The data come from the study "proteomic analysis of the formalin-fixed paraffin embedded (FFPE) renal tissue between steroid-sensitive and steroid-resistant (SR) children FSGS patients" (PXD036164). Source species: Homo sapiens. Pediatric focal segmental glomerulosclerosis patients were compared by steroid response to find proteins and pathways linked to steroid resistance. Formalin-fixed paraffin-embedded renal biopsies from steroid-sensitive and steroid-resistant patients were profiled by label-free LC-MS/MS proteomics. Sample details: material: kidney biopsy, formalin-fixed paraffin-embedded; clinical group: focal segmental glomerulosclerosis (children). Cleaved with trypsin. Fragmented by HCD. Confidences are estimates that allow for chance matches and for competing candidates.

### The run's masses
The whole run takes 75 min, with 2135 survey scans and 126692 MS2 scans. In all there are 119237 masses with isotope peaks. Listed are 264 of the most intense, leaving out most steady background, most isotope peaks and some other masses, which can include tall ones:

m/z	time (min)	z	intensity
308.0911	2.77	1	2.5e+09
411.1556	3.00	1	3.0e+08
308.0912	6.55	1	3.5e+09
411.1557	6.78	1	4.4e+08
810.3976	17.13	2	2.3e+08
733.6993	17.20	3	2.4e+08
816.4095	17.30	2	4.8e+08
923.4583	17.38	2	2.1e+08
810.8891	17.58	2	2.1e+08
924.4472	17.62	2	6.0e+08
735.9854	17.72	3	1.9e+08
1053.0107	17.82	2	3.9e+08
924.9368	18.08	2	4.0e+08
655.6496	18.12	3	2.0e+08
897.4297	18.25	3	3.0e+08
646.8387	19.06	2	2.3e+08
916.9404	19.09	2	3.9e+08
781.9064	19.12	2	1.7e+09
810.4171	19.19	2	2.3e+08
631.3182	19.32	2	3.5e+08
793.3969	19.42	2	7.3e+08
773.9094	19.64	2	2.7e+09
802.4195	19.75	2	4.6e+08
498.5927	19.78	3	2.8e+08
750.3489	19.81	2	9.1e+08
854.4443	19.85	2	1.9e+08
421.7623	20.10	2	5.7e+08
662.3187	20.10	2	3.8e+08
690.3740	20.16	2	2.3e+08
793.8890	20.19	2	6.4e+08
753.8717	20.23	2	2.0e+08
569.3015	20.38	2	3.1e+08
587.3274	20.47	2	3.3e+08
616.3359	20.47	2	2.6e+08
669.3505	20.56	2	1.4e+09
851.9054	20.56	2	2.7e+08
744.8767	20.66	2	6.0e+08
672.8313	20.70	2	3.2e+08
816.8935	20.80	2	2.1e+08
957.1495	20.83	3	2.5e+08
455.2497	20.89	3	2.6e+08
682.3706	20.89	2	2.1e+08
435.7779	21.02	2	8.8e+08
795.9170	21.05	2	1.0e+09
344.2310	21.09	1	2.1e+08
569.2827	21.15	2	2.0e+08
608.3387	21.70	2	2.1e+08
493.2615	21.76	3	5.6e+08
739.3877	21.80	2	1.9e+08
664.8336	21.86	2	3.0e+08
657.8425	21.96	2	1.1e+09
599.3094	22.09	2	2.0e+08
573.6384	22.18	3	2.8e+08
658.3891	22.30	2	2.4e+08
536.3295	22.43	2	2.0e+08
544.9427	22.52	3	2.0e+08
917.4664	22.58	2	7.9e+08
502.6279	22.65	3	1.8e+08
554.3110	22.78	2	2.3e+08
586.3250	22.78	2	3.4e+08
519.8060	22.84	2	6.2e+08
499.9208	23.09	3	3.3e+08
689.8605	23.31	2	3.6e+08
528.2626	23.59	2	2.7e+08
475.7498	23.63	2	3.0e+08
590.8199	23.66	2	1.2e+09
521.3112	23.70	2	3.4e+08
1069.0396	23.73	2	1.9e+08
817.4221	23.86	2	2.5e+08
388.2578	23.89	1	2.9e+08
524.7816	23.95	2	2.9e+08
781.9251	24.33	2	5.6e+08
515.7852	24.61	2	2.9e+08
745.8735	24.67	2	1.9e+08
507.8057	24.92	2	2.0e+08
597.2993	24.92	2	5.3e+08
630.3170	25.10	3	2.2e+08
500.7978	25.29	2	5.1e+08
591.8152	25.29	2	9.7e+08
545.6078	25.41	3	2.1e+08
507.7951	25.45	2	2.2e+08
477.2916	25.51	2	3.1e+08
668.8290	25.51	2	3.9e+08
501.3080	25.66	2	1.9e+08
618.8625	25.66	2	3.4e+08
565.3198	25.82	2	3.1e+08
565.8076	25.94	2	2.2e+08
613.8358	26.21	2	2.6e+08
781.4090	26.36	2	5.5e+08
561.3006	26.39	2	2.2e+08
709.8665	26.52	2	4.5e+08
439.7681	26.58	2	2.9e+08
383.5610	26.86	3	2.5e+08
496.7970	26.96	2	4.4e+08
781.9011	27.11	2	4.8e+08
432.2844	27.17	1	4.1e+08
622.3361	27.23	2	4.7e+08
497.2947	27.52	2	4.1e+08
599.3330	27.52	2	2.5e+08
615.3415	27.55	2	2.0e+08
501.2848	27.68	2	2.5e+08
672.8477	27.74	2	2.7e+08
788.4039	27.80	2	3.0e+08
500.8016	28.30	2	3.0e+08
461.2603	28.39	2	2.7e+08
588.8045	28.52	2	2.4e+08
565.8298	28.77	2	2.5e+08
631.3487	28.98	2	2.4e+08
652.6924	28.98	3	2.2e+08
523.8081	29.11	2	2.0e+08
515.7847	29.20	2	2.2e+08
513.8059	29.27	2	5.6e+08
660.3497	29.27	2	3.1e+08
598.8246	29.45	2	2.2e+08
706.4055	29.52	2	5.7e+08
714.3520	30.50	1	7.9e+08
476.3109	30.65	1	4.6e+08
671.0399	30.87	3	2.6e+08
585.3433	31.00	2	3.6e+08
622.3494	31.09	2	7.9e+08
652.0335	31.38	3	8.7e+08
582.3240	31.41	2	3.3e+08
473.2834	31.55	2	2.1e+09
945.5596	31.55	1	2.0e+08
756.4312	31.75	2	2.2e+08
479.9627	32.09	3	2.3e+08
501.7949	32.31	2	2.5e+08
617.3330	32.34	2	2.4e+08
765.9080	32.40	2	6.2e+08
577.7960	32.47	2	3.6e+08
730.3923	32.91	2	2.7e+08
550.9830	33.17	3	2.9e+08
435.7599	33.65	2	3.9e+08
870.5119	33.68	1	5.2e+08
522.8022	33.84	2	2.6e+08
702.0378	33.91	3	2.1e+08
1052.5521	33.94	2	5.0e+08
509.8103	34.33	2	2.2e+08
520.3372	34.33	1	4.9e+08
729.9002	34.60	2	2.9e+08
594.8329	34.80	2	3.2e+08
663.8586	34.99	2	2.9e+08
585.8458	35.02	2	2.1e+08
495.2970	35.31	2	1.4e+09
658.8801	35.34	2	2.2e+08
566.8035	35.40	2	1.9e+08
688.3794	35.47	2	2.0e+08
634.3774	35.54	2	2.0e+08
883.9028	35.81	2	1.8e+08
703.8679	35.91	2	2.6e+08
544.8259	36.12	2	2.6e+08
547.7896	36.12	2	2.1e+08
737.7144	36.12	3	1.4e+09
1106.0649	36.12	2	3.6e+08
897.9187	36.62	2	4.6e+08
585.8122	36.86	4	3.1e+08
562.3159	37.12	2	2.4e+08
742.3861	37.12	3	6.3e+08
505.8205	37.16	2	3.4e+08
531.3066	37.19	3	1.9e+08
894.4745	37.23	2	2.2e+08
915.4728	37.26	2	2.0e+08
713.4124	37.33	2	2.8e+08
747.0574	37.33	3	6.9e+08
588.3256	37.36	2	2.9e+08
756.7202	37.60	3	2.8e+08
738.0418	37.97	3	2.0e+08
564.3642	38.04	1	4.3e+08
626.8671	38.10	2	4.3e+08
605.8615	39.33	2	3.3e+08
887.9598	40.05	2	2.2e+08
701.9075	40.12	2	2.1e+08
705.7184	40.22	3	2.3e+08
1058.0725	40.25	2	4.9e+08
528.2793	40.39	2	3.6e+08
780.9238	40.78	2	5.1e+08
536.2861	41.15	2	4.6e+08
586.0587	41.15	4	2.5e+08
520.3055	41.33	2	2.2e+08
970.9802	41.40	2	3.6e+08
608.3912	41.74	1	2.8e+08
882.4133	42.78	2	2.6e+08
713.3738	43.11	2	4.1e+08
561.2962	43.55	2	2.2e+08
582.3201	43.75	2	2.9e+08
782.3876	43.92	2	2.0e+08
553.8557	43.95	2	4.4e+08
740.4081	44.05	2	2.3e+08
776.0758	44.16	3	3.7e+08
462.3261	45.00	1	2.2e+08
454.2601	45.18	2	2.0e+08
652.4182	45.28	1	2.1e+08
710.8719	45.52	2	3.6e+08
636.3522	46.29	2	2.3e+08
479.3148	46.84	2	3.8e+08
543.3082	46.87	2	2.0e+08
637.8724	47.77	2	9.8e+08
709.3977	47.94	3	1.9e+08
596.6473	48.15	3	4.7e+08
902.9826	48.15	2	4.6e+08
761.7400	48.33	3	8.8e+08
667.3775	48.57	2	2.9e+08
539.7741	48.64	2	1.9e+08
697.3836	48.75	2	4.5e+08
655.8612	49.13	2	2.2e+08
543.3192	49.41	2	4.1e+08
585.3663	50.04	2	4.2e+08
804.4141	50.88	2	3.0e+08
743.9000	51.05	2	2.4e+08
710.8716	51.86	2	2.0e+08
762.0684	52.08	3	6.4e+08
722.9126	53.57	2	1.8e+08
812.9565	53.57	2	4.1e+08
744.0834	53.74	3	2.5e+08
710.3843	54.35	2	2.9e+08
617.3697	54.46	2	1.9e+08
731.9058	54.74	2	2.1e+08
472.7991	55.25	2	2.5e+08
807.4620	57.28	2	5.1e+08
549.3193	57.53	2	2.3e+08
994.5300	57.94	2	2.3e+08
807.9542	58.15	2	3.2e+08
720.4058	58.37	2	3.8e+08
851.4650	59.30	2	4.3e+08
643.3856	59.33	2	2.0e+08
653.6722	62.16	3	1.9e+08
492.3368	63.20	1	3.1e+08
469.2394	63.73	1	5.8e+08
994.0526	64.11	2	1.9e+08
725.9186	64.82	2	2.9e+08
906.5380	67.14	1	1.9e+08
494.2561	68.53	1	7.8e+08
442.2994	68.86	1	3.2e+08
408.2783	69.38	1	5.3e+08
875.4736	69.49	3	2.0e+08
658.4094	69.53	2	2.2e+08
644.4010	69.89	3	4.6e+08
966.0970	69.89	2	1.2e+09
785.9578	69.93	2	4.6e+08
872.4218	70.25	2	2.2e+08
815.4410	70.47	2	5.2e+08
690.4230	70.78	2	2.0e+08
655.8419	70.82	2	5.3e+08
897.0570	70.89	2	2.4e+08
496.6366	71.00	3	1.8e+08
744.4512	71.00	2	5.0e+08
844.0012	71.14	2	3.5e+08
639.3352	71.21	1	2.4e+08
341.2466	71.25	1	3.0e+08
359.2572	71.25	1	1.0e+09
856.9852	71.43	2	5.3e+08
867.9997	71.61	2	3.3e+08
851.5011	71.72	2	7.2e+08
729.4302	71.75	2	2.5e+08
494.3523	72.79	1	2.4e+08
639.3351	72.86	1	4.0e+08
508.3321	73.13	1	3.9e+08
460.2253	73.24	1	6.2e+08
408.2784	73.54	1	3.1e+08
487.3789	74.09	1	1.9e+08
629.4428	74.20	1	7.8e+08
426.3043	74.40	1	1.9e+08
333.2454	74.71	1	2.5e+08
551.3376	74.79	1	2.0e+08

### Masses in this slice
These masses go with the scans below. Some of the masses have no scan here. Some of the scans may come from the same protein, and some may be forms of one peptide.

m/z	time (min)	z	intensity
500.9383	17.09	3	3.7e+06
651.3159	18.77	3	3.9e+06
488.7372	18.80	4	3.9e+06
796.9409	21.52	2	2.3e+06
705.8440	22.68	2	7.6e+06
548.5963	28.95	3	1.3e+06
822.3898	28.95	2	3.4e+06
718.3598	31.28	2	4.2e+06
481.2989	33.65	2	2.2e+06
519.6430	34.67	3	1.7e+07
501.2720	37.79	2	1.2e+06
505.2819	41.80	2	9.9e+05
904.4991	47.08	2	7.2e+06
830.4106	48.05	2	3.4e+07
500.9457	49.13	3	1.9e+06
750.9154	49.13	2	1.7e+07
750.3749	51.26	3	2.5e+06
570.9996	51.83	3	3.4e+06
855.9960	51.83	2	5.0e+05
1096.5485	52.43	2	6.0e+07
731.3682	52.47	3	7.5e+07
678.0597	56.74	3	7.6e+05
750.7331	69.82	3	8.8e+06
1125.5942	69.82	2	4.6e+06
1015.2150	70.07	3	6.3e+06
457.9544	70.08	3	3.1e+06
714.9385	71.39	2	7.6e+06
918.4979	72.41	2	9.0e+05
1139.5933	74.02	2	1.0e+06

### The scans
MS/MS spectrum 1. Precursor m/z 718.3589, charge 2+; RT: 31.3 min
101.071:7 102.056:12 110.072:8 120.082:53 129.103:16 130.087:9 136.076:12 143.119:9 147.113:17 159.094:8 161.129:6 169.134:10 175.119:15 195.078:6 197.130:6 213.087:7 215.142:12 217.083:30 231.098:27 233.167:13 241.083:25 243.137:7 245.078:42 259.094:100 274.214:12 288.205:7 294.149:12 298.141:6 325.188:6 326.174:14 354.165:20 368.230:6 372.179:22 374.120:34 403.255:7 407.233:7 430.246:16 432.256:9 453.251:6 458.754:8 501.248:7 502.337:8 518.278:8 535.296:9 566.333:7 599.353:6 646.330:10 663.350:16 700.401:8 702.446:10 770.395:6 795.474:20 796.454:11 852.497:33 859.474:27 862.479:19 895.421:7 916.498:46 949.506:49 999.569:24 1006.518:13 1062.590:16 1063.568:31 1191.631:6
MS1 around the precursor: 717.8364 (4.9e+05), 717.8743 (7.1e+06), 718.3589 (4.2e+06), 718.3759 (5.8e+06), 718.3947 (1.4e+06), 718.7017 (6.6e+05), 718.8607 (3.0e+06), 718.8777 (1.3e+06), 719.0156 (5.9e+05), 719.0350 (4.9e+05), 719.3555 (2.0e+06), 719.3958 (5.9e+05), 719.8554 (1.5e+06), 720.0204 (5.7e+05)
ID: DEELSC[+57.0215]TVVE[+14.0157]LK (uncertain, 45%); DEELSC[+57.0215]TVVELK[+14.0157] (outside chance, 10%); other (uncertain, 45%)
The peaks do not settle the modification site.
Protein: Alpha-1-antichymotrypsin (SERPINA3, P01011), if the peptide is right
What each peak is, taking the likeliest candidate:
m/z 147.113: y1
m/z 403.255: y3
m/z 702.446: y6
m/z 862.479: y7
m/z 949.506: y8
m/z 1062.590: y9
m/z 1191.631: y10
m/z 245.078: b2
m/z 374.120: b3
m/z 129.103: y1-H2O
m/z 130.087: y1-NH3
m/z 217.083: a2
m/z 354.165: internal-EEL-H2O
m/z 372.179: internal-EEL
m/z 102.056: imm E

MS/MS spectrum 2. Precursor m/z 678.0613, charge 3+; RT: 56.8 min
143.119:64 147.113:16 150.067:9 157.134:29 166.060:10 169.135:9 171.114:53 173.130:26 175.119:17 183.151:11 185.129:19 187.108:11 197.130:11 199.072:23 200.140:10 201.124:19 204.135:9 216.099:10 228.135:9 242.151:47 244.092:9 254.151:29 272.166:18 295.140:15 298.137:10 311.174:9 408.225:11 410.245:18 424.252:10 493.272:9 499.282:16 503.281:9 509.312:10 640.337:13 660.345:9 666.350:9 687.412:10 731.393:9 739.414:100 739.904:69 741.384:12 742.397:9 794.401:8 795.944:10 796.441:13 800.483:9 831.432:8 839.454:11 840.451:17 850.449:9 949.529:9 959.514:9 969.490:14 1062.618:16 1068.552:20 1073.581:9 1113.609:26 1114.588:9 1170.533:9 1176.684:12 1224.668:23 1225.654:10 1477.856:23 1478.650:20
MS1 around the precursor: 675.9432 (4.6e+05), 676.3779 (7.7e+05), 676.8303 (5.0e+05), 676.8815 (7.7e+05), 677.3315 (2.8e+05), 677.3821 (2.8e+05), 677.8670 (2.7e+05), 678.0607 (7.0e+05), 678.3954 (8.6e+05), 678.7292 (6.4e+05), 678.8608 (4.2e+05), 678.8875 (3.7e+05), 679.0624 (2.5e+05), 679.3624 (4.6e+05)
ID: AVAISLPK[+27.9949]GVVEVTHDLQK (probable, 90%)
Protein: Serpin H1 (SERPINH1, P50454)
What each peak is:
m/z 147.113: y1
m/z 503.281: y4
m/z 640.337: y5
m/z 741.384: y6
m/z 840.451: y7
m/z 969.490: y8
m/z 1068.552: y9
m/z 1224.668: y11
m/z 739.414: y13++
m/z 795.944: y14++
m/z 839.454: y15++
m/z 171.114: b2
m/z 242.151: b3
m/z 424.252: b5-H2O
m/z 143.119: a2
m/z 796.441: y14++ isotope

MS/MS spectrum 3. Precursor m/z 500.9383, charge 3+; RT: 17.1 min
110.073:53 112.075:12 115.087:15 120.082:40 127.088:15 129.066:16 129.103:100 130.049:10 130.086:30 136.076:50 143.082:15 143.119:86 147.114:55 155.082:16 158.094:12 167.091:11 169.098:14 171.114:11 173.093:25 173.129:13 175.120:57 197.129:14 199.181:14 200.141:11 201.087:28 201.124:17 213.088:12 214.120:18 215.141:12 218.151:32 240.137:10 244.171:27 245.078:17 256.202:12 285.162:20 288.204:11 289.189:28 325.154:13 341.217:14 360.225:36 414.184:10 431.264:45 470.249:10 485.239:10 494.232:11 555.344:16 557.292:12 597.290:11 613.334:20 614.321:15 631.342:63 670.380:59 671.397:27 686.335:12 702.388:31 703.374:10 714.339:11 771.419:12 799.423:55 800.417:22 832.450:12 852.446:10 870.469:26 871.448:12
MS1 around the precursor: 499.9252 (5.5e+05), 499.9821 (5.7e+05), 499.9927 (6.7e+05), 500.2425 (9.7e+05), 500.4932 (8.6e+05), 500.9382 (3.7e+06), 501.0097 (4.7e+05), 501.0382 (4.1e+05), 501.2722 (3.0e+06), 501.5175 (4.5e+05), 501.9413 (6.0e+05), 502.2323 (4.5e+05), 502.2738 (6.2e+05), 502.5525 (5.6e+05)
ID: IK[+14.0157]VAEDEAEAAAAAK (probable, 85%); other (outside chance, 15%)
Protein: Amino acid transporter heavy chain SLC3A2 (SLC3A2, P08195)
What each peak is:
m/z 147.114: y1
m/z 218.151: y2
m/z 289.189: y3
m/z 360.225: y4
m/z 431.264: y5
m/z 631.342: y7
m/z 702.388: y8
m/z 256.202: b2
m/z 670.380: b6
m/z 799.423: b7
m/z 870.469: b8
m/z 129.103: y1-H2O
m/z 130.086: y1-NH3
m/z 200.141: y2-H2O
m/z 201.124: y2-NH3
m/z 613.334: y7-H2O
m/z 614.321: y7-NH3
m/z 852.446: b8-H2O
m/z 214.120: internal-AAA

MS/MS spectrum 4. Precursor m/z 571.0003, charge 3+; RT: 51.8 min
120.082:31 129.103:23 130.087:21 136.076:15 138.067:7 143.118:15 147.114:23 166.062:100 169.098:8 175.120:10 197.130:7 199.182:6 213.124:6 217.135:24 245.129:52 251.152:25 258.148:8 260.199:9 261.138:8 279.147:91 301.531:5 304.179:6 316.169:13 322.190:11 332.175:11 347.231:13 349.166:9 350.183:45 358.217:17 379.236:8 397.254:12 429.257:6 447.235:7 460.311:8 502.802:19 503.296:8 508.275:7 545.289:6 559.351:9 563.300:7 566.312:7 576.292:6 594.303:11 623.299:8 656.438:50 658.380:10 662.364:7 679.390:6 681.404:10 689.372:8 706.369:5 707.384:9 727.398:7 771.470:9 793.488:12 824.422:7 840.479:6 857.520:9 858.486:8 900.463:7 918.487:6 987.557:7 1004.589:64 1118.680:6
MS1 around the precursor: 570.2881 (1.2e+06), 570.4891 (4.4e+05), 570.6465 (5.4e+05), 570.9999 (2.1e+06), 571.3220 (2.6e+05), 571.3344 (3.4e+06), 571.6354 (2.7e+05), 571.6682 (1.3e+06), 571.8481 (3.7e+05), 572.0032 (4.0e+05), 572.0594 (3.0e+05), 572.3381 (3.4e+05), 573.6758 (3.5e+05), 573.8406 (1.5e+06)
ID: [+27.9949]-HLAPFLPNHPVISLK (probable, 85%); other (outside chance, 15%)
Protein: Glycine dehydrogenase (decarboxylating), mitochondrial (GLDC, P23378)
What each peak is:
m/z 147.114: y1
m/z 260.199: y2
m/z 347.231: y3
m/z 460.311: y4
m/z 656.438: y6
m/z 793.488: y7
m/z 397.254: y7++
m/z 1004.589: y9
m/z 502.802: y9++
m/z 559.351: y10++
m/z 681.404: y12++
m/z 166.062: b1
m/z 279.147: b2
m/z 350.183: b3
m/z 447.235: b4
m/z 594.303: b5
m/z 707.384: b6
m/z 918.487: b8
m/z 129.103: y1-H2O
m/z 130.087: y1-NH3
m/z 987.557: y9-NH3
m/z 261.138: b2-H2O
m/z 332.175: b3-H2O
m/z 576.292: b5-H2O
m/z 689.372: b6-H2O
m/z 900.463: b8-H2O
m/z 138.067: a1
m/z 251.152: a2
m/z 322.190: a3
m/z 566.312: a5
m/z 169.098: internal-AP
m/z 197.130: internal-PV
m/z 217.135: internal-PF-CO
m/z 245.129: internal-PF
m/z 316.169: internal-APF
m/z 349.166: internal-PNH
m/z 358.217: internal-PFL
m/z 545.289: internal-PNHPV
m/z 706.369: internal-PFLPNH
m/z 120.082: imm F

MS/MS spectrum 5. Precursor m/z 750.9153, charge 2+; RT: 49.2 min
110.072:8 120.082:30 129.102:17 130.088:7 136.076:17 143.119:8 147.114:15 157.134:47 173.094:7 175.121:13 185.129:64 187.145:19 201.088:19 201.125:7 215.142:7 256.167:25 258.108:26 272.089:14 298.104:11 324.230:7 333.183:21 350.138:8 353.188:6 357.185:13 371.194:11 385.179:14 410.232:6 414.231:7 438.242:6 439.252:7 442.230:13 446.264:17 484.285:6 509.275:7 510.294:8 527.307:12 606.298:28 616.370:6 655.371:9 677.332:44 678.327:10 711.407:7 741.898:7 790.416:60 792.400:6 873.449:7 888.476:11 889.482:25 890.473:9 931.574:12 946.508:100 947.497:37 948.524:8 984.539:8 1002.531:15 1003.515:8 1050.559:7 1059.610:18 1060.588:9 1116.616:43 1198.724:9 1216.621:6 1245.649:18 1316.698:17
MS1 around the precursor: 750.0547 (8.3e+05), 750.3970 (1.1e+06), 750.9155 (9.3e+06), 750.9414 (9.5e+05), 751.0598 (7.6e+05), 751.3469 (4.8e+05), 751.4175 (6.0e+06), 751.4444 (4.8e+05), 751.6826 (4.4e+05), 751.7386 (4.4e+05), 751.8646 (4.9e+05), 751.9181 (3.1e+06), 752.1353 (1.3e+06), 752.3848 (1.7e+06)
ID: ALAEGLGVIAC[+57.0215]IGEK (secure, 99%)
Protein: Triosephosphate isomerase (TPI1, P60174)
What each peak is:
m/z 147.114: y1
m/z 333.183: y3
m/z 446.264: y4
m/z 606.298: y5
m/z 677.332: y6
m/z 790.416: y7
m/z 889.482: y8
m/z 946.508: y9
m/z 1116.616: y11
m/z 1245.649: y12
m/z 1316.698: y13
m/z 185.129: b2
m/z 256.167: b3
m/z 442.230: b5
m/z 711.407: b8
m/z 129.102: y1-H2O
m/z 130.088: y1-NH3
m/z 157.134: a2
m/z 173.094: internal-AE-CO
m/z 201.088: internal-AE
m/z 258.108: internal-AEG
m/z 371.194: internal-LAEG

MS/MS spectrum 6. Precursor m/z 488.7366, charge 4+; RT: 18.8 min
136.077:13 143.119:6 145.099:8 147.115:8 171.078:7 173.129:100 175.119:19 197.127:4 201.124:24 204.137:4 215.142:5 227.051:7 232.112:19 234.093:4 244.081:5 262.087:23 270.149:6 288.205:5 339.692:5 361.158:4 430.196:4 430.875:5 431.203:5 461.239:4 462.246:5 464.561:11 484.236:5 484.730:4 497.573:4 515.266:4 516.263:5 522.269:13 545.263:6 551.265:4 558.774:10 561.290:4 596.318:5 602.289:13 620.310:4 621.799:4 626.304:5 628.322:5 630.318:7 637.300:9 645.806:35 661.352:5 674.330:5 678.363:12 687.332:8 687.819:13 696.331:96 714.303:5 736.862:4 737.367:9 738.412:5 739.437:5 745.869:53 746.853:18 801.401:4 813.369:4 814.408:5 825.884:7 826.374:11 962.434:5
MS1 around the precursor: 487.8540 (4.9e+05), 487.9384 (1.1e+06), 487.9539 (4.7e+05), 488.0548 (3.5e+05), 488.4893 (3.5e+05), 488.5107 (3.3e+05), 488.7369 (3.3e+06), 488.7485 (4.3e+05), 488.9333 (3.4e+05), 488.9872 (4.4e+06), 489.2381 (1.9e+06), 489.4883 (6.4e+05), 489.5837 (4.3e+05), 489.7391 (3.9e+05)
ID: SLTC[+57.0215]VTSSHWDRPYSR (secure, 99%)
Protein: Glycine dehydrogenase (decarboxylating), mitochondrial (GLDC, P23378)
What each peak is:
m/z 175.119: y1
m/z 522.269: y4
m/z 678.363: y5
m/z 339.692: y5++
m/z 558.774: y8++
m/z 602.289: y9++
m/z 645.806: y10++
m/z 430.875: y10+++
m/z 696.331: y11++
m/z 464.561: y11+++
m/z 745.869: y12++
m/z 497.573: y12+++
m/z 825.884: y13++
m/z 201.124: b2
m/z 661.352: y5-NH3
m/z 962.434: y7-NH3
m/z 637.300: y10-NH3++
m/z 687.332: y11-H2O++
m/z 687.819: y11-NH3++
m/z 736.862: y12-H2O++
m/z 173.129: a2
m/z 484.236: precursor-H2O++++
m/z 215.142: internal-LT
m/z 234.093: internal-TC[+57.0215]-CO
m/z 262.087: internal-TC[+57.0215]
m/z 361.158: internal-TC[+57.0215]V
m/z 136.077: imm Y

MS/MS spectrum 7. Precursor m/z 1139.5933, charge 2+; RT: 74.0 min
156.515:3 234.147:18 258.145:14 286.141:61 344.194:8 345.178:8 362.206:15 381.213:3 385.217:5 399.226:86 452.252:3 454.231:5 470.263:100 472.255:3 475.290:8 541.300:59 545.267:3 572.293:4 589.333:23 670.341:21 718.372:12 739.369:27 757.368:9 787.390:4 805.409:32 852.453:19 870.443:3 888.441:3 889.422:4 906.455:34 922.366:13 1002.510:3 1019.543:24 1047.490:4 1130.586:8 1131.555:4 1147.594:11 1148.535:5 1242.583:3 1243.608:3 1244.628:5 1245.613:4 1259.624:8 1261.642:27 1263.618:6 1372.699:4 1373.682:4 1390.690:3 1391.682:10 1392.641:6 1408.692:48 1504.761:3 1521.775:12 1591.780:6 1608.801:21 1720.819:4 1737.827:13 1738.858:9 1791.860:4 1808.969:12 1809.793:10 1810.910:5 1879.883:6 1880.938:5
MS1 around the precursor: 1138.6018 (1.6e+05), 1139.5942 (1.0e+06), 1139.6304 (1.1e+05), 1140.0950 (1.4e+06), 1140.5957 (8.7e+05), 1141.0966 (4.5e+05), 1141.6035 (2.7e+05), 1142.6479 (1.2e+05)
ID: [+27.9949]-SGILAAESIFNQLTSENLQSK (probable, 90%)
Protein: Electron transfer flavoprotein-ubiquinone oxidoreductase, mitochondrial (ETFDH, Q16134)
What each peak is:
m/z 234.147: y2
m/z 362.206: y3
m/z 475.290: y4
m/z 589.333: y5
m/z 718.372: y6
m/z 805.409: y7
m/z 906.455: y8
m/z 1019.543: y9
m/z 1147.594: y10
m/z 1261.642: y11
m/z 1408.692: y12
m/z 1521.775: y13
m/z 1608.801: y14
m/z 286.141: b3
m/z 399.226: b4
m/z 470.263: b5
m/z 541.300: b6
m/z 670.341: b7
m/z 757.368: b8
m/z 870.443: b9
m/z 1131.555: b11
m/z 1259.624: b12
m/z 1372.699: b13
m/z 344.194: y3-H2O
m/z 345.178: y3-NH3
m/z 572.293: y5-NH3
m/z 787.390: y7-H2O
m/z 888.441: y8-H2O
m/z 889.422: y8-NH3
m/z 1002.510: y9-NH3
m/z 1243.608: y11-H2O
m/z 1244.628: y11-NH3
m/z 1390.690: y12-H2O
m/z 1391.682: y12-NH3
m/z 1504.761: y13-NH3
m/z 1591.780: y14-NH3
m/z 1720.819: y15-NH3
m/z 1791.860: y16-NH3
m/z 381.213: b4-H2O
m/z 452.252: b5-H2O
m/z 739.369: b8-H2O
m/z 852.453: b9-H2O
m/z 1242.583: b12-NH3
m/z 258.145: a3
m/z 1130.586: precursor-H2O++

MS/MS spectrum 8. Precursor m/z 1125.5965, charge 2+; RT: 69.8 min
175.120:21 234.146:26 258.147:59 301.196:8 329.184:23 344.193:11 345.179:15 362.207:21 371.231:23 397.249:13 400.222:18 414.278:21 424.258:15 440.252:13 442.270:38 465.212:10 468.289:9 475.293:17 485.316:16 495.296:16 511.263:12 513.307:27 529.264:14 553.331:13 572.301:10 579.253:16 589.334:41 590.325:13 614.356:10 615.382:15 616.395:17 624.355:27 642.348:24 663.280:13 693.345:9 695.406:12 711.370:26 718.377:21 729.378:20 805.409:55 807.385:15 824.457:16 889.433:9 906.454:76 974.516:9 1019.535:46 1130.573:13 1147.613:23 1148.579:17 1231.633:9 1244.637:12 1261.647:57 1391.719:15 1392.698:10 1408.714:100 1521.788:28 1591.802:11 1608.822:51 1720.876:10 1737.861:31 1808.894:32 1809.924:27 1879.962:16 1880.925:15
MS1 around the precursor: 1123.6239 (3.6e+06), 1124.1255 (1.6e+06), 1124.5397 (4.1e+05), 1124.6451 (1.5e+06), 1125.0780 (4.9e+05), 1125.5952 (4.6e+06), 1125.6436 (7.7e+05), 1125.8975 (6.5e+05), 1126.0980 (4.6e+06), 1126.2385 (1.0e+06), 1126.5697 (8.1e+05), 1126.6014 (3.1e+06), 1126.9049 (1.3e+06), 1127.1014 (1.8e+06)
Relative to scan 7, this peptide measures about 27.99 Da lighter. The peaks in common include that scan's y7, y8, y9, y10, y11, y12, y13 and y14. Shifted by that mass: that scan's b3 to 258.147, b4 to 371.231, b5 to 442.270, b6 to 513.307, b7 to 642.348.
ID: SGILAAESIFNQLTSENLQSK (secure, 99%)
Protein: Electron transfer flavoprotein-ubiquinone oxidoreductase, mitochondrial (ETFDH, Q16134)
What each peak is:
m/z 234.146: y2
m/z 362.207: y3
m/z 475.293: y4
m/z 589.334: y5
m/z 718.377: y6
m/z 805.409: y7
m/z 906.454: y8
m/z 1019.535: y9
m/z 1147.613: y10
m/z 1261.647: y11
m/z 1408.714: y12
m/z 1521.788: y13
m/z 1608.822: y14
m/z 1737.861: y15
m/z 1808.894: y16
m/z 1879.962: y17
m/z 258.147: b3
m/z 371.231: b4
m/z 442.270: b5
m/z 513.307: b6
m/z 642.348: b7
m/z 729.378: b8
m/z 1231.633: b12
m/z 344.193: y3-H2O
m/z 345.179: y3-NH3
m/z 572.301: y5-NH3
m/z 889.433: y8-NH3
m/z 1130.573: y10-NH3
m/z 1244.637: y11-NH3
m/z 1591.802: y14-NH3
m/z 1720.876: y15-NH3
m/z 424.258: b5-H2O
m/z 495.296: b6-H2O
m/z 711.370: b8-H2O
m/z 824.457: b9-H2O
m/z 614.356: a7
m/z 329.184: internal-LQS

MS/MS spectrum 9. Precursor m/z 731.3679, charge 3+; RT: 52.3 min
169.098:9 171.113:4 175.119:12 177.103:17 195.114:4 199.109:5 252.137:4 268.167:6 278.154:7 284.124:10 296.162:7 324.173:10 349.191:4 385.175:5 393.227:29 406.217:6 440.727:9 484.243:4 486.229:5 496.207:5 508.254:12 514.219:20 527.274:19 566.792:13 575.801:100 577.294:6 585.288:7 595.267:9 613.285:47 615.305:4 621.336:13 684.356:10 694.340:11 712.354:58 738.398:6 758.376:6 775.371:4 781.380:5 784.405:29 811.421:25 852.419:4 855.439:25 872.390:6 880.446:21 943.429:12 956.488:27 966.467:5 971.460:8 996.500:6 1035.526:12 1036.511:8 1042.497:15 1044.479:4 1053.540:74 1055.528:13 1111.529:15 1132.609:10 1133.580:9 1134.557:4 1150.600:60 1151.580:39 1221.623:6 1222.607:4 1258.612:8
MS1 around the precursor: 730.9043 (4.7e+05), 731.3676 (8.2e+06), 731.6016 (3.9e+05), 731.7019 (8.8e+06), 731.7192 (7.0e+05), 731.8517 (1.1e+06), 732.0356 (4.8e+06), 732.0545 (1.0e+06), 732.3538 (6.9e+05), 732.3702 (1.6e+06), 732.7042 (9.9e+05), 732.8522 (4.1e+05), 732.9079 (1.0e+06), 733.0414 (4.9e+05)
ID: VPADTEVVC[+57.0215]APPTAYIDFAR (secure, 98%)
Protein: Triosephosphate isomerase (TPI1, P60174)
What each peak is:
m/z 175.119: y1
m/z 393.227: y3
m/z 508.254: y4
m/z 621.336: y5
m/z 784.405: y6
m/z 855.439: y7
m/z 956.488: y8
m/z 1053.540: y9
m/z 527.274: y9++
m/z 1150.600: y10
m/z 575.801: y10++
m/z 1221.623: y11
m/z 268.167: b3
m/z 484.243: b5
m/z 613.285: b6
m/z 712.354: b7
m/z 811.421: b8
m/z 971.460: b9
m/z 1042.497: b10
m/z 1035.526: y9-H2O
m/z 1036.511: y9-NH3
m/z 566.792: y10-H2O++
m/z 694.340: b7-H2O
m/z 585.288: a6
m/z 684.356: a7
m/z 169.098: internal-PA
m/z 171.113: internal-PT-CO
m/z 195.114: internal-PP
m/z 199.109: internal-PT
m/z 278.154: internal-PPT-H2O
m/z 284.124: internal-PAD
m/z 296.162: internal-PPT
m/z 385.175: internal-PADT
m/z 514.219: internal-PADTE

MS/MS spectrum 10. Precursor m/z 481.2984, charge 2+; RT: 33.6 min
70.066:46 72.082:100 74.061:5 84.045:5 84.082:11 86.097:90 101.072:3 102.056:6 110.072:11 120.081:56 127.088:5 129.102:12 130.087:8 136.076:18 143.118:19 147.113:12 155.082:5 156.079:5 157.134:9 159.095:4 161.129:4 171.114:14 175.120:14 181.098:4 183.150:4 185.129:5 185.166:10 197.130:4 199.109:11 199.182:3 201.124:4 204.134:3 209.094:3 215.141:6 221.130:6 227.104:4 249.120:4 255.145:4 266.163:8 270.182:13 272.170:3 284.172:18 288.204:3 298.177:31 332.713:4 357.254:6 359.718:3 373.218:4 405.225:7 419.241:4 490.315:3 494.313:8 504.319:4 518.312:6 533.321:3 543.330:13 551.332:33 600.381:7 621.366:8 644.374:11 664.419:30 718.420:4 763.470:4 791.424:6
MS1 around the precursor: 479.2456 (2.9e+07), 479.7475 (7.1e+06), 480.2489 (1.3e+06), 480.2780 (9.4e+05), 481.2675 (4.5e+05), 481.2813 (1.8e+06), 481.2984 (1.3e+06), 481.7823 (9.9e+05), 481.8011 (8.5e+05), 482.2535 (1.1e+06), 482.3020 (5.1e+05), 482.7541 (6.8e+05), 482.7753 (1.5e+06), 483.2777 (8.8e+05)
ID: [+27.9949]-GLVLGPIHK (favoured, 75%); other (outside chance, 25%)
Protein: Amino acid transporter heavy chain SLC3A2 (SLC3A2, P08195), if the peptide is right
What each peak is:
m/z 147.113: y1
m/z 284.172: y2
m/z 494.313: y4
m/z 551.332: y5
m/z 664.419: y6
m/z 332.713: y6++
m/z 199.109: b2
m/z 298.177: b3
m/z 129.102: y1-H2O
m/z 130.087: y1-NH3
m/z 266.163: y2-H2O
m/z 181.098: b2-H2O
m/z 171.114: a2
m/z 270.182: a3
m/z 127.088: internal-GP-CO
m/z 155.082: internal-GP
m/z 405.225: internal-GPIH
m/z 70.066: imm P
m/z 72.082: imm V
m/z 84.082: imm K-NH3
m/z 86.097: imm L/I
m/z 110.072: imm H

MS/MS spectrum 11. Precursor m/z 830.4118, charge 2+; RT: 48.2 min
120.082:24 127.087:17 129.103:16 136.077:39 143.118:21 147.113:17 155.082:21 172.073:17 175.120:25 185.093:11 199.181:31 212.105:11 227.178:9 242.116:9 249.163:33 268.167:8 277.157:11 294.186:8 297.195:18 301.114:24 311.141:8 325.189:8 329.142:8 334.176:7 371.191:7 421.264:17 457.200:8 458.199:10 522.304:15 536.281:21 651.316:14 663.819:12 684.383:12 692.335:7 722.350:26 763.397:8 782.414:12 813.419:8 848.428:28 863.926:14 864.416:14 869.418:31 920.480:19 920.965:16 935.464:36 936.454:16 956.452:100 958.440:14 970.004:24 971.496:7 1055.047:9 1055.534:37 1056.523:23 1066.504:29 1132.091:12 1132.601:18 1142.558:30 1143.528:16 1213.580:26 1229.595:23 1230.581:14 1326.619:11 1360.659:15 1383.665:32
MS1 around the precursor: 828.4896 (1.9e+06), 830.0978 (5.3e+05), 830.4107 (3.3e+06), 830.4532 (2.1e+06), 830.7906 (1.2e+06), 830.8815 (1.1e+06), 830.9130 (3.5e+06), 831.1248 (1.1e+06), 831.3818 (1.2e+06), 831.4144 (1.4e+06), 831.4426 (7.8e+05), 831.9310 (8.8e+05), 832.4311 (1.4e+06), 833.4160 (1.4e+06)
ID: LYGPSSVSFADDFVR (secure, 99%)
Protein: Serpin H1 (SERPINH1, P50454)
What each peak is:
m/z 175.120: y1
m/z 421.264: y3
m/z 536.281: y4
m/z 651.316: y5
m/z 722.350: y6
m/z 869.418: y7
m/z 956.452: y8
m/z 1055.534: y9
m/z 1142.558: y10
m/z 1229.595: y11
m/z 1326.619: y12
m/z 663.819: y12++
m/z 1383.665: y13
m/z 692.335: y13++
m/z 277.157: b2
m/z 334.176: b3
m/z 249.163: a2
m/z 127.087: internal-GP-CO
m/z 155.082: internal-GP
m/z 185.093: internal-PS
m/z 242.116: internal-GPS
m/z 120.082: imm F
m/z 136.077: imm Y

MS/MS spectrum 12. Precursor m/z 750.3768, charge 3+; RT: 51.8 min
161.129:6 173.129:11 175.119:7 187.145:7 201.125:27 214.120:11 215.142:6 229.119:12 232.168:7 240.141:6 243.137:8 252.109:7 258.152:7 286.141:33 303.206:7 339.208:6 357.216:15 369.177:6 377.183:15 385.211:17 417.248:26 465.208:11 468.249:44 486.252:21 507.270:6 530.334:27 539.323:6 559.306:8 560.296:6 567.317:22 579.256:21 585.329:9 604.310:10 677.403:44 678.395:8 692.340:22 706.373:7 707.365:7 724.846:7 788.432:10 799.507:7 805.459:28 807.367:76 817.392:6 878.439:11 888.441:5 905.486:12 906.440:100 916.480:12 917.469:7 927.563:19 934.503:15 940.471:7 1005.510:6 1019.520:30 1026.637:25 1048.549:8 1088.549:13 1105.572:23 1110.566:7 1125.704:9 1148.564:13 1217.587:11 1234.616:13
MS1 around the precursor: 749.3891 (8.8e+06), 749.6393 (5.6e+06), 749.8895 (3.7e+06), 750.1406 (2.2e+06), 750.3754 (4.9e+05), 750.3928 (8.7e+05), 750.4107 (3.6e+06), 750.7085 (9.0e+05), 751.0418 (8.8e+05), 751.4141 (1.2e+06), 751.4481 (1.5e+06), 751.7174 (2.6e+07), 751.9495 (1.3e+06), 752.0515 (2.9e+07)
ID: VPADTEVVC[+57.0215]APPTAYID[+57.0215]FAR (outside chance, 20%); [+57.0215]-VPADTEVVC[+57.0215]APPTAYIDFAR (outside chance, 15%); other (favoured, 65%)
The peaks do not settle the modification site.
Protein: Triosephosphate isomerase (TPI1, P60174), if the peptide is right
What each peak is, taking the likeliest candidate:
m/z 175.119: y1
m/z 1110.566: y9
m/z 604.310: y10++

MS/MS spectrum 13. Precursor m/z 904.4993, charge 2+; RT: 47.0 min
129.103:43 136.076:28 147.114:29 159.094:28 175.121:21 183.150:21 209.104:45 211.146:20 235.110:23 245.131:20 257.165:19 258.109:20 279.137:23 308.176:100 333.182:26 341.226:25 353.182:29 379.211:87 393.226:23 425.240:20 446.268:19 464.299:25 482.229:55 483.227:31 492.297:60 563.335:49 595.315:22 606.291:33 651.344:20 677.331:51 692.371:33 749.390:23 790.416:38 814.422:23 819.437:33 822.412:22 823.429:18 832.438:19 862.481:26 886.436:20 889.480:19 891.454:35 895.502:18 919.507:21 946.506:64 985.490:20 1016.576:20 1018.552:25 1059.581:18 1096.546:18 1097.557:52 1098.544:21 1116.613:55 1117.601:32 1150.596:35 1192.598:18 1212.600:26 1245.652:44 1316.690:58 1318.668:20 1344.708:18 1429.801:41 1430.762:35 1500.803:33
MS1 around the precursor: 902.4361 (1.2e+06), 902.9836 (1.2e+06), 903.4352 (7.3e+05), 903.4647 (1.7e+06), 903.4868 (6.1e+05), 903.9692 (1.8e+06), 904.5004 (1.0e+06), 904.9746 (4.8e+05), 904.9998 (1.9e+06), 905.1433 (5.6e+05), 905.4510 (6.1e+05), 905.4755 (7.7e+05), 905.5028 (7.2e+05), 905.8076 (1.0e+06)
Relative to scan 5, the neutral mass is about 307.17 Da heavier. The peaks in common include that scan's y5, y6, y7, y8, y9, y11, y12 and y13. Moved by the same mass: scan 5's b2 to 492.297 (b5 here), b3 to 563.335 (b6 here), b5 to 749.390 (b8 here), b8 to 1018.552 (b11 here).
ID: VAHALAEGLGVIAC[+57.0215]IGEK (secure, 99%)
Protein: Triosephosphate isomerase (TPI1, P60174)
What each peak is:
m/z 147.114: y1
m/z 333.182: y3
m/z 446.268: y4
m/z 606.291: y5
m/z 677.331: y6
m/z 790.416: y7
m/z 889.480: y8
m/z 946.506: y9
m/z 1059.581: y10
m/z 1116.613: y11
m/z 1245.652: y12
m/z 1316.690: y13
m/z 1500.803: y15
m/z 819.437: y16++
m/z 308.176: b3
m/z 379.211: b4
m/z 492.297: b5
m/z 563.335: b6
m/z 692.371: b7
m/z 749.390: b8
m/z 862.481: b9
m/z 919.507: b10
m/z 1018.552: b11
m/z 129.103: y1-H2O
m/z 1344.708: b14-H2O
m/z 464.299: a5
m/z 895.502: precursor-H2O++
m/z 209.104: internal-AH
m/z 258.109: internal-AEG
m/z 393.226: internal-AHAL

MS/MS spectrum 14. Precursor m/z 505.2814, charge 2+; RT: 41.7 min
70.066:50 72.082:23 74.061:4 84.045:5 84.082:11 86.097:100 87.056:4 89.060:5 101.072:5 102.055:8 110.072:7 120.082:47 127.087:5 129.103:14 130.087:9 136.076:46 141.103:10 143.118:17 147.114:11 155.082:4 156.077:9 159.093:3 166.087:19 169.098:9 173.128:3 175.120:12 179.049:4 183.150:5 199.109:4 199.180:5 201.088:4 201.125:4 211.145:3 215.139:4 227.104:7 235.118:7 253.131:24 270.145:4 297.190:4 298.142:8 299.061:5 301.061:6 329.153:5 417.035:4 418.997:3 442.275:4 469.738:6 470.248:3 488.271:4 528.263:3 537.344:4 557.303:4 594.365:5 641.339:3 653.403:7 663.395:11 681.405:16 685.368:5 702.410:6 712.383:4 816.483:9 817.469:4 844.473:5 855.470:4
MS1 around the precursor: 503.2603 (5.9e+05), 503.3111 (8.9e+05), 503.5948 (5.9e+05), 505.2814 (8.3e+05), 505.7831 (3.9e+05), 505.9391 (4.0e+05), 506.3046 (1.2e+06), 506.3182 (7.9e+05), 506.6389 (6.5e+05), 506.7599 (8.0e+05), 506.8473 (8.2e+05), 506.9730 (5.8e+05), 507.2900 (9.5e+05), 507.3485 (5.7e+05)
ID: unknown

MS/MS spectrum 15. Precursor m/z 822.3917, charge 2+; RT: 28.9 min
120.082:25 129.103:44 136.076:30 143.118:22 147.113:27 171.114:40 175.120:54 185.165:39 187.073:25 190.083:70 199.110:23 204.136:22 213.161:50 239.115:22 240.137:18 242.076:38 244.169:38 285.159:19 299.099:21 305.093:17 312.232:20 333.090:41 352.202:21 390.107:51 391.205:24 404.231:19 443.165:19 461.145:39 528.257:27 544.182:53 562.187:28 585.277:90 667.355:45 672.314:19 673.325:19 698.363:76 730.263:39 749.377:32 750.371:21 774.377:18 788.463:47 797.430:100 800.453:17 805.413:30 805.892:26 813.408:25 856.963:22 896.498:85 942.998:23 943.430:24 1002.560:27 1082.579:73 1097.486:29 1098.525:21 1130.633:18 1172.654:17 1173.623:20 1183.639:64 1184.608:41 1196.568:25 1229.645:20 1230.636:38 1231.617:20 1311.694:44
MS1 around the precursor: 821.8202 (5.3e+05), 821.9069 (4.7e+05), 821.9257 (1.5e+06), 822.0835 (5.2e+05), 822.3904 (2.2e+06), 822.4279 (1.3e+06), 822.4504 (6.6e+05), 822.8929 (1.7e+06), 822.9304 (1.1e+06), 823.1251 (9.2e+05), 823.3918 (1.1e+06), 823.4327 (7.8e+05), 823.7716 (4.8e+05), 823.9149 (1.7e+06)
ID: [+57.0215]-DC[+57.0215]GATWVVLGHSER (probable, 90%)
Protein: Triosephosphate isomerase (TPI1, P60174)
What each peak is:
m/z 175.120: y1
m/z 528.257: y4
m/z 585.277: y5
m/z 698.363: y6
m/z 797.430: y7
m/z 896.498: y8
m/z 1082.579: y9
m/z 1183.639: y10
m/z 1311.694: y12
m/z 333.090: b2
m/z 390.107: b3
m/z 461.145: b4
m/z 562.187: b5
m/z 544.182: b5-H2O
m/z 730.263: b6-H2O
m/z 1098.525: b10-H2O
m/z 305.093: a2
m/z 143.118: internal-LG-CO
m/z 171.114: internal-LG
m/z 185.165: internal-VL-CO
m/z 213.161: internal-VL
m/z 312.232: internal-VVL

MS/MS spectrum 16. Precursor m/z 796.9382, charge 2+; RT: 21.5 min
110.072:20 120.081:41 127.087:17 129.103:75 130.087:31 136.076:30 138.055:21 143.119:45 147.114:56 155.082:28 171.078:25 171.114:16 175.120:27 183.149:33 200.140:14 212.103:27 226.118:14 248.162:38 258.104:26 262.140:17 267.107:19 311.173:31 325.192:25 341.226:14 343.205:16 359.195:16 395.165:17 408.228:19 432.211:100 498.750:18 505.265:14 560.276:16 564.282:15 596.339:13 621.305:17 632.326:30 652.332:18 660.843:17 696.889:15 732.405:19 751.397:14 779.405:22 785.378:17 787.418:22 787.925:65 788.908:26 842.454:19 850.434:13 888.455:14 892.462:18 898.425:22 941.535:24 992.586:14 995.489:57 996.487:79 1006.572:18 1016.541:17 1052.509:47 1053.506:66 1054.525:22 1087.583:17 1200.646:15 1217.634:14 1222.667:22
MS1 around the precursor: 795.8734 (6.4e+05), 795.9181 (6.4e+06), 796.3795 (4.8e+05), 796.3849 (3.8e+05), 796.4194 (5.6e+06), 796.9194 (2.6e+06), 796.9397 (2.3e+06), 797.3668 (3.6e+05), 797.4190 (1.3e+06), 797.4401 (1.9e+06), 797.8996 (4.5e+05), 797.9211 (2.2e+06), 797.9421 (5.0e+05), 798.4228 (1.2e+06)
ID: EAGITEK[+14.0157]VVFEQTK (probable, 85%); other (outside chance, 15%)
Protein: Triosephosphate isomerase (TPI1, P60174)
What each peak is:
m/z 147.114: y1
m/z 248.162: y2
m/z 505.265: y4
m/z 652.332: y5
m/z 751.397: y6
m/z 992.586: y8
m/z 1222.667: y10
m/z 696.889: y12++
m/z 732.405: y13++
m/z 258.104: b3
m/z 842.454: b8
m/z 941.535: b9
m/z 1217.634: b11
m/z 129.103: y1-H2O
m/z 130.087: y1-NH3
m/z 359.195: y3-NH3
m/z 787.925: precursor-H2O++
m/z 120.081: imm F

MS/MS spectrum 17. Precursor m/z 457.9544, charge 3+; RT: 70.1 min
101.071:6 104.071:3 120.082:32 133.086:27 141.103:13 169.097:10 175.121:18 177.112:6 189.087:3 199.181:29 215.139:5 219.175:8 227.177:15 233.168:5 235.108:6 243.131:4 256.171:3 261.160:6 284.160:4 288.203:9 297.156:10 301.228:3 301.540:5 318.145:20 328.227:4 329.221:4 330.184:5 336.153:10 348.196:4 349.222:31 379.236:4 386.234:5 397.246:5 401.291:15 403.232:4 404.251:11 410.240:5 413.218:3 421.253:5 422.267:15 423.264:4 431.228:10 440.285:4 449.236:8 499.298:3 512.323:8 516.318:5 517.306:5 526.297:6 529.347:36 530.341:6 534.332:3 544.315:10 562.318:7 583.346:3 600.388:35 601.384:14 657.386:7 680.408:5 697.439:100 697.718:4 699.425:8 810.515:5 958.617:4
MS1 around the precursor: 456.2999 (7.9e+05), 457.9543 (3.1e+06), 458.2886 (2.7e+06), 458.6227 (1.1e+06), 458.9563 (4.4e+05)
ID: LLTSFLPAQLLR (secure, 99%)
Protein: Amino acid transporter heavy chain SLC3A2 (SLC3A2, P08195)
What each peak is:
m/z 175.121: y1
m/z 288.203: y2
m/z 401.291: y3
m/z 529.347: y4
m/z 600.388: y5
m/z 697.439: y6
m/z 349.222: y6++
m/z 810.515: y7
m/z 227.177: b2
m/z 328.227: b3
m/z 562.318: b5
m/z 512.323: y4-NH3
m/z 583.346: y5-NH3
m/z 680.408: y6-NH3
m/z 397.246: b4-H2O
m/z 544.315: b5-H2O
m/z 657.386: b6-H2O
m/z 199.181: a2
m/z 534.332: a5
m/z 141.103: internal-PA-CO
m/z 169.097: internal-PA
m/z 189.087: internal-TS
m/z 215.139: internal-LT
m/z 233.168: internal-FL-CO
m/z 235.108: internal-SF
m/z 261.160: internal-FL
m/z 297.156: internal-PAQ
m/z 330.184: internal-SFL-H2O
m/z 348.196: internal-SFL
m/z 410.240: internal-LPAQ
m/z 101.071: imm Q
m/z 120.082: imm F

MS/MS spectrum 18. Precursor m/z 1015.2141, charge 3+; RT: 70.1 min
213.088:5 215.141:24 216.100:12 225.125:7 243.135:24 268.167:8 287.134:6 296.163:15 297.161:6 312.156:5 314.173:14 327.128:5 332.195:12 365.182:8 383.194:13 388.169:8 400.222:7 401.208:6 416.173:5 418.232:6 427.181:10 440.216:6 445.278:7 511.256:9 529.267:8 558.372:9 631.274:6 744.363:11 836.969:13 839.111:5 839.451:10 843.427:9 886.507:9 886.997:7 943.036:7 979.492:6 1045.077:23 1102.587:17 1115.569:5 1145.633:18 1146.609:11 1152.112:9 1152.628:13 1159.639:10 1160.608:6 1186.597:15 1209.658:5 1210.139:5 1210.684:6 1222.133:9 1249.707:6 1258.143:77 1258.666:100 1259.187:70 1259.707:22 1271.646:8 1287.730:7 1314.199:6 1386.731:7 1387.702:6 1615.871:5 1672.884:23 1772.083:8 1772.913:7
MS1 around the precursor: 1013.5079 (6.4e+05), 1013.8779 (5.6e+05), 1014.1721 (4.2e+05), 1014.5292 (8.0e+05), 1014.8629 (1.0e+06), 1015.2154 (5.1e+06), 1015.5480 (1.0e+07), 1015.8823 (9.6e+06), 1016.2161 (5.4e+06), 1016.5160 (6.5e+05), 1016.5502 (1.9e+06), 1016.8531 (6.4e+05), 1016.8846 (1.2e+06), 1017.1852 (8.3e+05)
ID: ELASQPDVDGFLVGGASLK[+14.0157]PEFVDIINAK (favoured, 70%); ELASQPDVDGFLVGGASLKPE[+14.0157]FVDIINAK (outside chance, 10%); ELASQPDVDGFLVGGASLKPEFVD[+14.0157]IINAK (outside chance, 5%); other (outside chance, 15%)
The peaks do not settle the modification site.
Protein: Triosephosphate isomerase (TPI1, P60174)
What each peak is, taking the likeliest candidate:
m/z 332.195: y3
m/z 445.278: y4
m/z 558.372: y5
m/z 1145.633: y10
m/z 1287.730: y11
m/z 836.969: y16++
m/z 886.507: y17++
m/z 943.036: y18++
m/z 1045.077: y20++
m/z 1102.587: y21++
m/z 1209.658: y23++
m/z 243.135: b2
m/z 314.173: b3
m/z 401.208: b4
m/z 529.267: b5
m/z 225.125: b2-H2O
m/z 296.163: b3-H2O
m/z 383.194: b4-H2O
m/z 511.256: b5-H2O
m/z 215.141: a2
m/z 216.100: internal-GAS
m/z 287.134: internal-ASQ
m/z 312.156: internal-PDV
m/z 400.222: internal-LASQ
m/z 440.216: internal-QPDV
m/z 631.274: internal-PDVDGF

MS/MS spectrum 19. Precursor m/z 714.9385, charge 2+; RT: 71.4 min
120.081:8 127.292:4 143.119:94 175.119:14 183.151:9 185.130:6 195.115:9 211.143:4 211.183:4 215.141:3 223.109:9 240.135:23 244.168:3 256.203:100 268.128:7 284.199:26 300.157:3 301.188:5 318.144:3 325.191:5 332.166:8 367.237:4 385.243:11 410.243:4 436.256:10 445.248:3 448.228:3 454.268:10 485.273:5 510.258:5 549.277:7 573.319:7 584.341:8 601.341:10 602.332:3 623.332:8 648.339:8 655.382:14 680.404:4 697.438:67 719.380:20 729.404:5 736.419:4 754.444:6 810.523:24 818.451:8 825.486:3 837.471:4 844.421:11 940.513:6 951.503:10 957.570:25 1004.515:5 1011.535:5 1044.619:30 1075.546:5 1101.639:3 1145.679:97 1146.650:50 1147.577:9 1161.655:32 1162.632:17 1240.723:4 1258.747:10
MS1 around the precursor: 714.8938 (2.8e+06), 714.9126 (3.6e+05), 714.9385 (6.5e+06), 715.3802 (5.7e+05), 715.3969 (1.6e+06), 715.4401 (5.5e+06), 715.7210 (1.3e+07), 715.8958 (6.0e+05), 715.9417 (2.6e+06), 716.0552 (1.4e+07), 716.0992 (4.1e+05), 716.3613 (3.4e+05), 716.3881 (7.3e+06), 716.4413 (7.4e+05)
Relative to scan 17, this peptide measures about 57.02 Da heavier. Shared peaks include that scan's y1, y6 and y7. Moved by the same mass: scan 17's b2 to 284.199, b3 to 385.243.
ID: [+57.0215]-LLTSFLPAQLLR (probable, 85%); other (outside chance, 15%)
Protein: Amino acid transporter heavy chain SLC3A2 (SLC3A2, P08195)
What each peak is:
m/z 175.119: y1
m/z 697.438: y6
m/z 810.523: y7
m/z 957.570: y8
m/z 1044.619: y9
m/z 1145.679: y10
m/z 1258.747: y11
m/z 284.199: b2
m/z 385.243: b3
m/z 680.404: y6-NH3
m/z 1240.723: y11-H2O
m/z 367.237: b3-H2O
m/z 454.268: b4-H2O
m/z 601.341: b5-H2O
m/z 1011.535: b9-NH3
m/z 143.119: a1
m/z 256.203: a2
m/z 183.151: internal-LP-CO
m/z 211.143: internal-LP
m/z 215.141: internal-LT
m/z 410.243: internal-LPAQ
m/z 445.248: internal-SFLP
m/z 120.081: imm F

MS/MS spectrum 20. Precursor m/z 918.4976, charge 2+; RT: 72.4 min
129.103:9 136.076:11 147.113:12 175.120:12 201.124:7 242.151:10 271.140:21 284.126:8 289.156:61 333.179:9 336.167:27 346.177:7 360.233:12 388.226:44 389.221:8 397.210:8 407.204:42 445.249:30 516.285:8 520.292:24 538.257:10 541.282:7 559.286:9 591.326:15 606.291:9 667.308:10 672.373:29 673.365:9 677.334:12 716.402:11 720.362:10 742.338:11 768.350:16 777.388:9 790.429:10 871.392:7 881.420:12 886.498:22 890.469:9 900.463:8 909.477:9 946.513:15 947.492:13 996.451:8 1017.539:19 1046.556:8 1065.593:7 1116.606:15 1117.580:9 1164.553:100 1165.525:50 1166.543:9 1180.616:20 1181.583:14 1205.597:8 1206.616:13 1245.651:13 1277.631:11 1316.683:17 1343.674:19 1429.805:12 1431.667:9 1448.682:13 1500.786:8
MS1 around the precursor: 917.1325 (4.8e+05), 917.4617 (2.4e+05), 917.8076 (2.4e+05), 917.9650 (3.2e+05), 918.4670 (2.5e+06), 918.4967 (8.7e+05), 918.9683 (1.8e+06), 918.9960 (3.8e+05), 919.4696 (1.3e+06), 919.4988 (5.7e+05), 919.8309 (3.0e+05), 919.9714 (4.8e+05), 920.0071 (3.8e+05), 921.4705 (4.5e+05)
Relative to scan 13, the neutral mass is about 28.00 Da heavier. Shared peaks include that scan's y3, y5, y6, y9, y11, y12, y13 and y15. Shifted by that mass: that scan's b3 to 336.167, b4 to 407.204, b5 to 520.292, b6 to 591.326, b7 to 720.362.
ID: [+27.9949]-VAHALAEGLGVIAC[+57.0215]IGEK (favoured, 75%); other (outside chance, 25%)
Protein: Triosephosphate isomerase (TPI1, P60174), if the peptide is right
What each peak is:
m/z 147.113: y1
m/z 333.179: y3
m/z 606.291: y5
m/z 677.334: y6
m/z 946.513: y9
m/z 1116.606: y11
m/z 1245.651: y12
m/z 1316.683: y13
m/z 1500.786: y15
m/z 336.167: b3
m/z 407.204: b4
m/z 520.292: b5
m/z 591.326: b6
m/z 720.362: b7
m/z 777.388: b8
m/z 890.469: b9
m/z 947.492: b10
m/z 1046.556: b11
m/z 129.103: y1-H2O
m/z 909.477: precursor-H2O++

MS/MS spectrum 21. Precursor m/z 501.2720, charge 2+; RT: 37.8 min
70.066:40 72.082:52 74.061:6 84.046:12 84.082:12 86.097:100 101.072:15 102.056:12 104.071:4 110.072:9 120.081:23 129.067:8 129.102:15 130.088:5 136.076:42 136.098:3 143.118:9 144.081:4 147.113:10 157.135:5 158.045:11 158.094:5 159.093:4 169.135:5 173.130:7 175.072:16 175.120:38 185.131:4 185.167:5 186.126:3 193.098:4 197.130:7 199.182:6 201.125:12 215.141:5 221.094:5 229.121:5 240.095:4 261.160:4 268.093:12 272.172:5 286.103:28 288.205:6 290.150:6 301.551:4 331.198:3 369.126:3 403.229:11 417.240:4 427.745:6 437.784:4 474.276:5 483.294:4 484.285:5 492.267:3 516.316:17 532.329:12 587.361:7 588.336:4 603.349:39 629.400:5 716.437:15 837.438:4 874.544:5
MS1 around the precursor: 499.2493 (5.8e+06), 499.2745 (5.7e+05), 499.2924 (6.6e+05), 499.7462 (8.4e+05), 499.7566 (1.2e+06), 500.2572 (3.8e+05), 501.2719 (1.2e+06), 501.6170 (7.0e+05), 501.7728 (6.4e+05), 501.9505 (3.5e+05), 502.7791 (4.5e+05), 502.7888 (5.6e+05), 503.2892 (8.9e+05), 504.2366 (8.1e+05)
ID: [+27.9949]-EQLSLLDR (probable, 90%)
Protein: Alpha-1-antichymotrypsin (SERPINA3, P01011)
What each peak is:
m/z 175.120: y1
m/z 290.150: y2
m/z 403.229: y3
m/z 516.316: y4
m/z 603.349: y5
m/z 716.437: y6
m/z 158.045: b1
m/z 286.103: b2
m/z 158.094: y1-NH3
m/z 268.093: b2-H2O
m/z 492.267: precursor-H2O++
m/z 84.046: imm E-H2O
m/z 86.097: imm L/I
m/z 101.072: imm Q
m/z 102.056: imm E

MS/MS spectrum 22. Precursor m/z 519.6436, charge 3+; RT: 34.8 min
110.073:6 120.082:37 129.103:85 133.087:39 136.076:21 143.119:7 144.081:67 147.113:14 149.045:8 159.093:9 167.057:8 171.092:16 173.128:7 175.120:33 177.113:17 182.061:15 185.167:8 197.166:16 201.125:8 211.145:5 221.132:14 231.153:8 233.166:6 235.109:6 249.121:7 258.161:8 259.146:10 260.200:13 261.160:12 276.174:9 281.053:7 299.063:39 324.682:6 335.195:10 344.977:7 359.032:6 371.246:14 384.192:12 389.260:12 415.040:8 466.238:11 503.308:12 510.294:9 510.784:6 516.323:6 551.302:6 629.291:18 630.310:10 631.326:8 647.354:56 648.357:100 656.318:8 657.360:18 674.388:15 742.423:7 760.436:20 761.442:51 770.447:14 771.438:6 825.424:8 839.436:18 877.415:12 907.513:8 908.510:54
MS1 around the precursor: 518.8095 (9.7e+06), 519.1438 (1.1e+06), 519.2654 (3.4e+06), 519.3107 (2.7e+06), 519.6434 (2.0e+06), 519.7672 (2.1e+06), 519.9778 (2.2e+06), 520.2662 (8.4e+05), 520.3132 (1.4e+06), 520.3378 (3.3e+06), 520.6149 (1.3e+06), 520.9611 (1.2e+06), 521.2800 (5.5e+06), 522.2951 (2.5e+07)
ID: K[+14.0157]QSLGELIGTLNAAK (outside chance, 30%); KQSLGE[+14.0157]LIGTLNAAK (outside chance, 10%); other (uncertain, 60%)
The peaks do not settle the modification site.
Protein: Triosephosphate isomerase (TPI1, P60174), if the peptide is right
What each peak is, taking the likeliest candidate:
m/z 147.113: y1
m/z 516.323: y5
m/z 674.388: y7
m/z 657.360: b6
m/z 770.447: b7
m/z 129.103: y1-H2O
m/z 201.125: y2-NH3

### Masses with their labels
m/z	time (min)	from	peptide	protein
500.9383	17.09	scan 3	IK[+14.0157]VAEDEAEAAAAAK	SLC3A2
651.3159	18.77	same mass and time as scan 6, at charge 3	SLTC[+57.0215]VTSSHWDRPYSR	GLDC
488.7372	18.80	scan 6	SLTC[+57.0215]VTSSHWDRPYSR	GLDC
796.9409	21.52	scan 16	EAGITEK[+14.0157]VVFEQTK	TPI1
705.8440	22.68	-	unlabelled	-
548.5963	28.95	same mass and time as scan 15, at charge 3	[+57.0215]-DC[+57.0215]GATWVVLGHSER	TPI1
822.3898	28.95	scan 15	[+57.0215]-DC[+57.0215]GATWVVLGHSER	TPI1
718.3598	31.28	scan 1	DEELSC[+57.0215]TVVE[+14.0157]LK (only a guess)	SERPINA3, if the peptide is right
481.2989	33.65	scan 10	[+27.9949]-GLVLGPIHK (uncertain)	SLC3A2, if the peptide is right
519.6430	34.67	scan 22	K[+14.0157]QSLGELIGTLNAAK (only a guess)	TPI1, if the peptide is right
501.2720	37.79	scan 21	[+27.9949]-EQLSLLDR	SERPINA3
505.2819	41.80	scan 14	unlabelled	-
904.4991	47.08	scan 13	VAHALAEGLGVIAC[+57.0215]IGEK	TPI1
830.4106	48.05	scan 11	LYGPSSVSFADDFVR	SERPINH1
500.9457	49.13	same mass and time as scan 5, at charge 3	ALAEGLGVIAC[+57.0215]IGEK	TPI1
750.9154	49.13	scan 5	ALAEGLGVIAC[+57.0215]IGEK	TPI1
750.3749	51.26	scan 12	VPADTEVVC[+57.0215]APPTAYID[+57.0215]FAR (only a guess)	TPI1, if the peptide is right
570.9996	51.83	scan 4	[+27.9949]-HLAPFLPNHPVISLK	GLDC
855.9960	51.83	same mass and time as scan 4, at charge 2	[+27.9949]-HLAPFLPNHPVISLK	GLDC
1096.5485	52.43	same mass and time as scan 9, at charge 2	VPADTEVVC[+57.0215]APPTAYIDFAR	TPI1
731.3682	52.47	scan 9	VPADTEVVC[+57.0215]APPTAYIDFAR	TPI1
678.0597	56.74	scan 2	AVAISLPK[+27.9949]GVVEVTHDLQK	SERPINH1
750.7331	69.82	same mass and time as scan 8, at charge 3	SGILAAESIFNQLTSENLQSK	ETFDH
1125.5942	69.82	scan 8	SGILAAESIFNQLTSENLQSK	ETFDH
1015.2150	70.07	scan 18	ELASQPDVDGFLVGGASLK[+14.0157]PEFVDIINAK (site uncertain)	TPI1
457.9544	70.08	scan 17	LLTSFLPAQLLR	SLC3A2
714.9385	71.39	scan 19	[+57.0215]-LLTSFLPAQLLR	SLC3A2
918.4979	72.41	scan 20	[+27.9949]-VAHALAEGLGVIAC[+57.0215]IGEK (uncertain)	TPI1, if the peptide is right
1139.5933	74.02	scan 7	[+27.9949]-SGILAAESIFNQLTSENLQSK	ETFDH

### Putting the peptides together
- Scans 2 and 11: 2 peptides of Serpin H1 (SERPINH1, P50454). These scans cover residues 134-148 and 301-319 of its 418 residues.
- Scans 3, 17 and 19: 2 peptides of Amino acid transporter heavy chain SLC3A2 (SLC3A2, P08195). These scans cover residues 146-160 and 440-451 of its 630 residues. Scan 10 may belong here too.
- Scans 4 and 6: 2 peptides of Glycine dehydrogenase (decarboxylating), mitochondrial (GLDC, P23378). These scans cover residues 775-789 and 951-966 of its 1020 residues.
- Scans 5, 9, 13, 15, 16 and 18: 6 peptides of Triosephosphate isomerase (TPI1, P60174). These scans cover residues 34-53, 86-99, 114-131, 136-149 and 220-248 of its 249 residues. Scans 12, 20 and 22 may belong here too.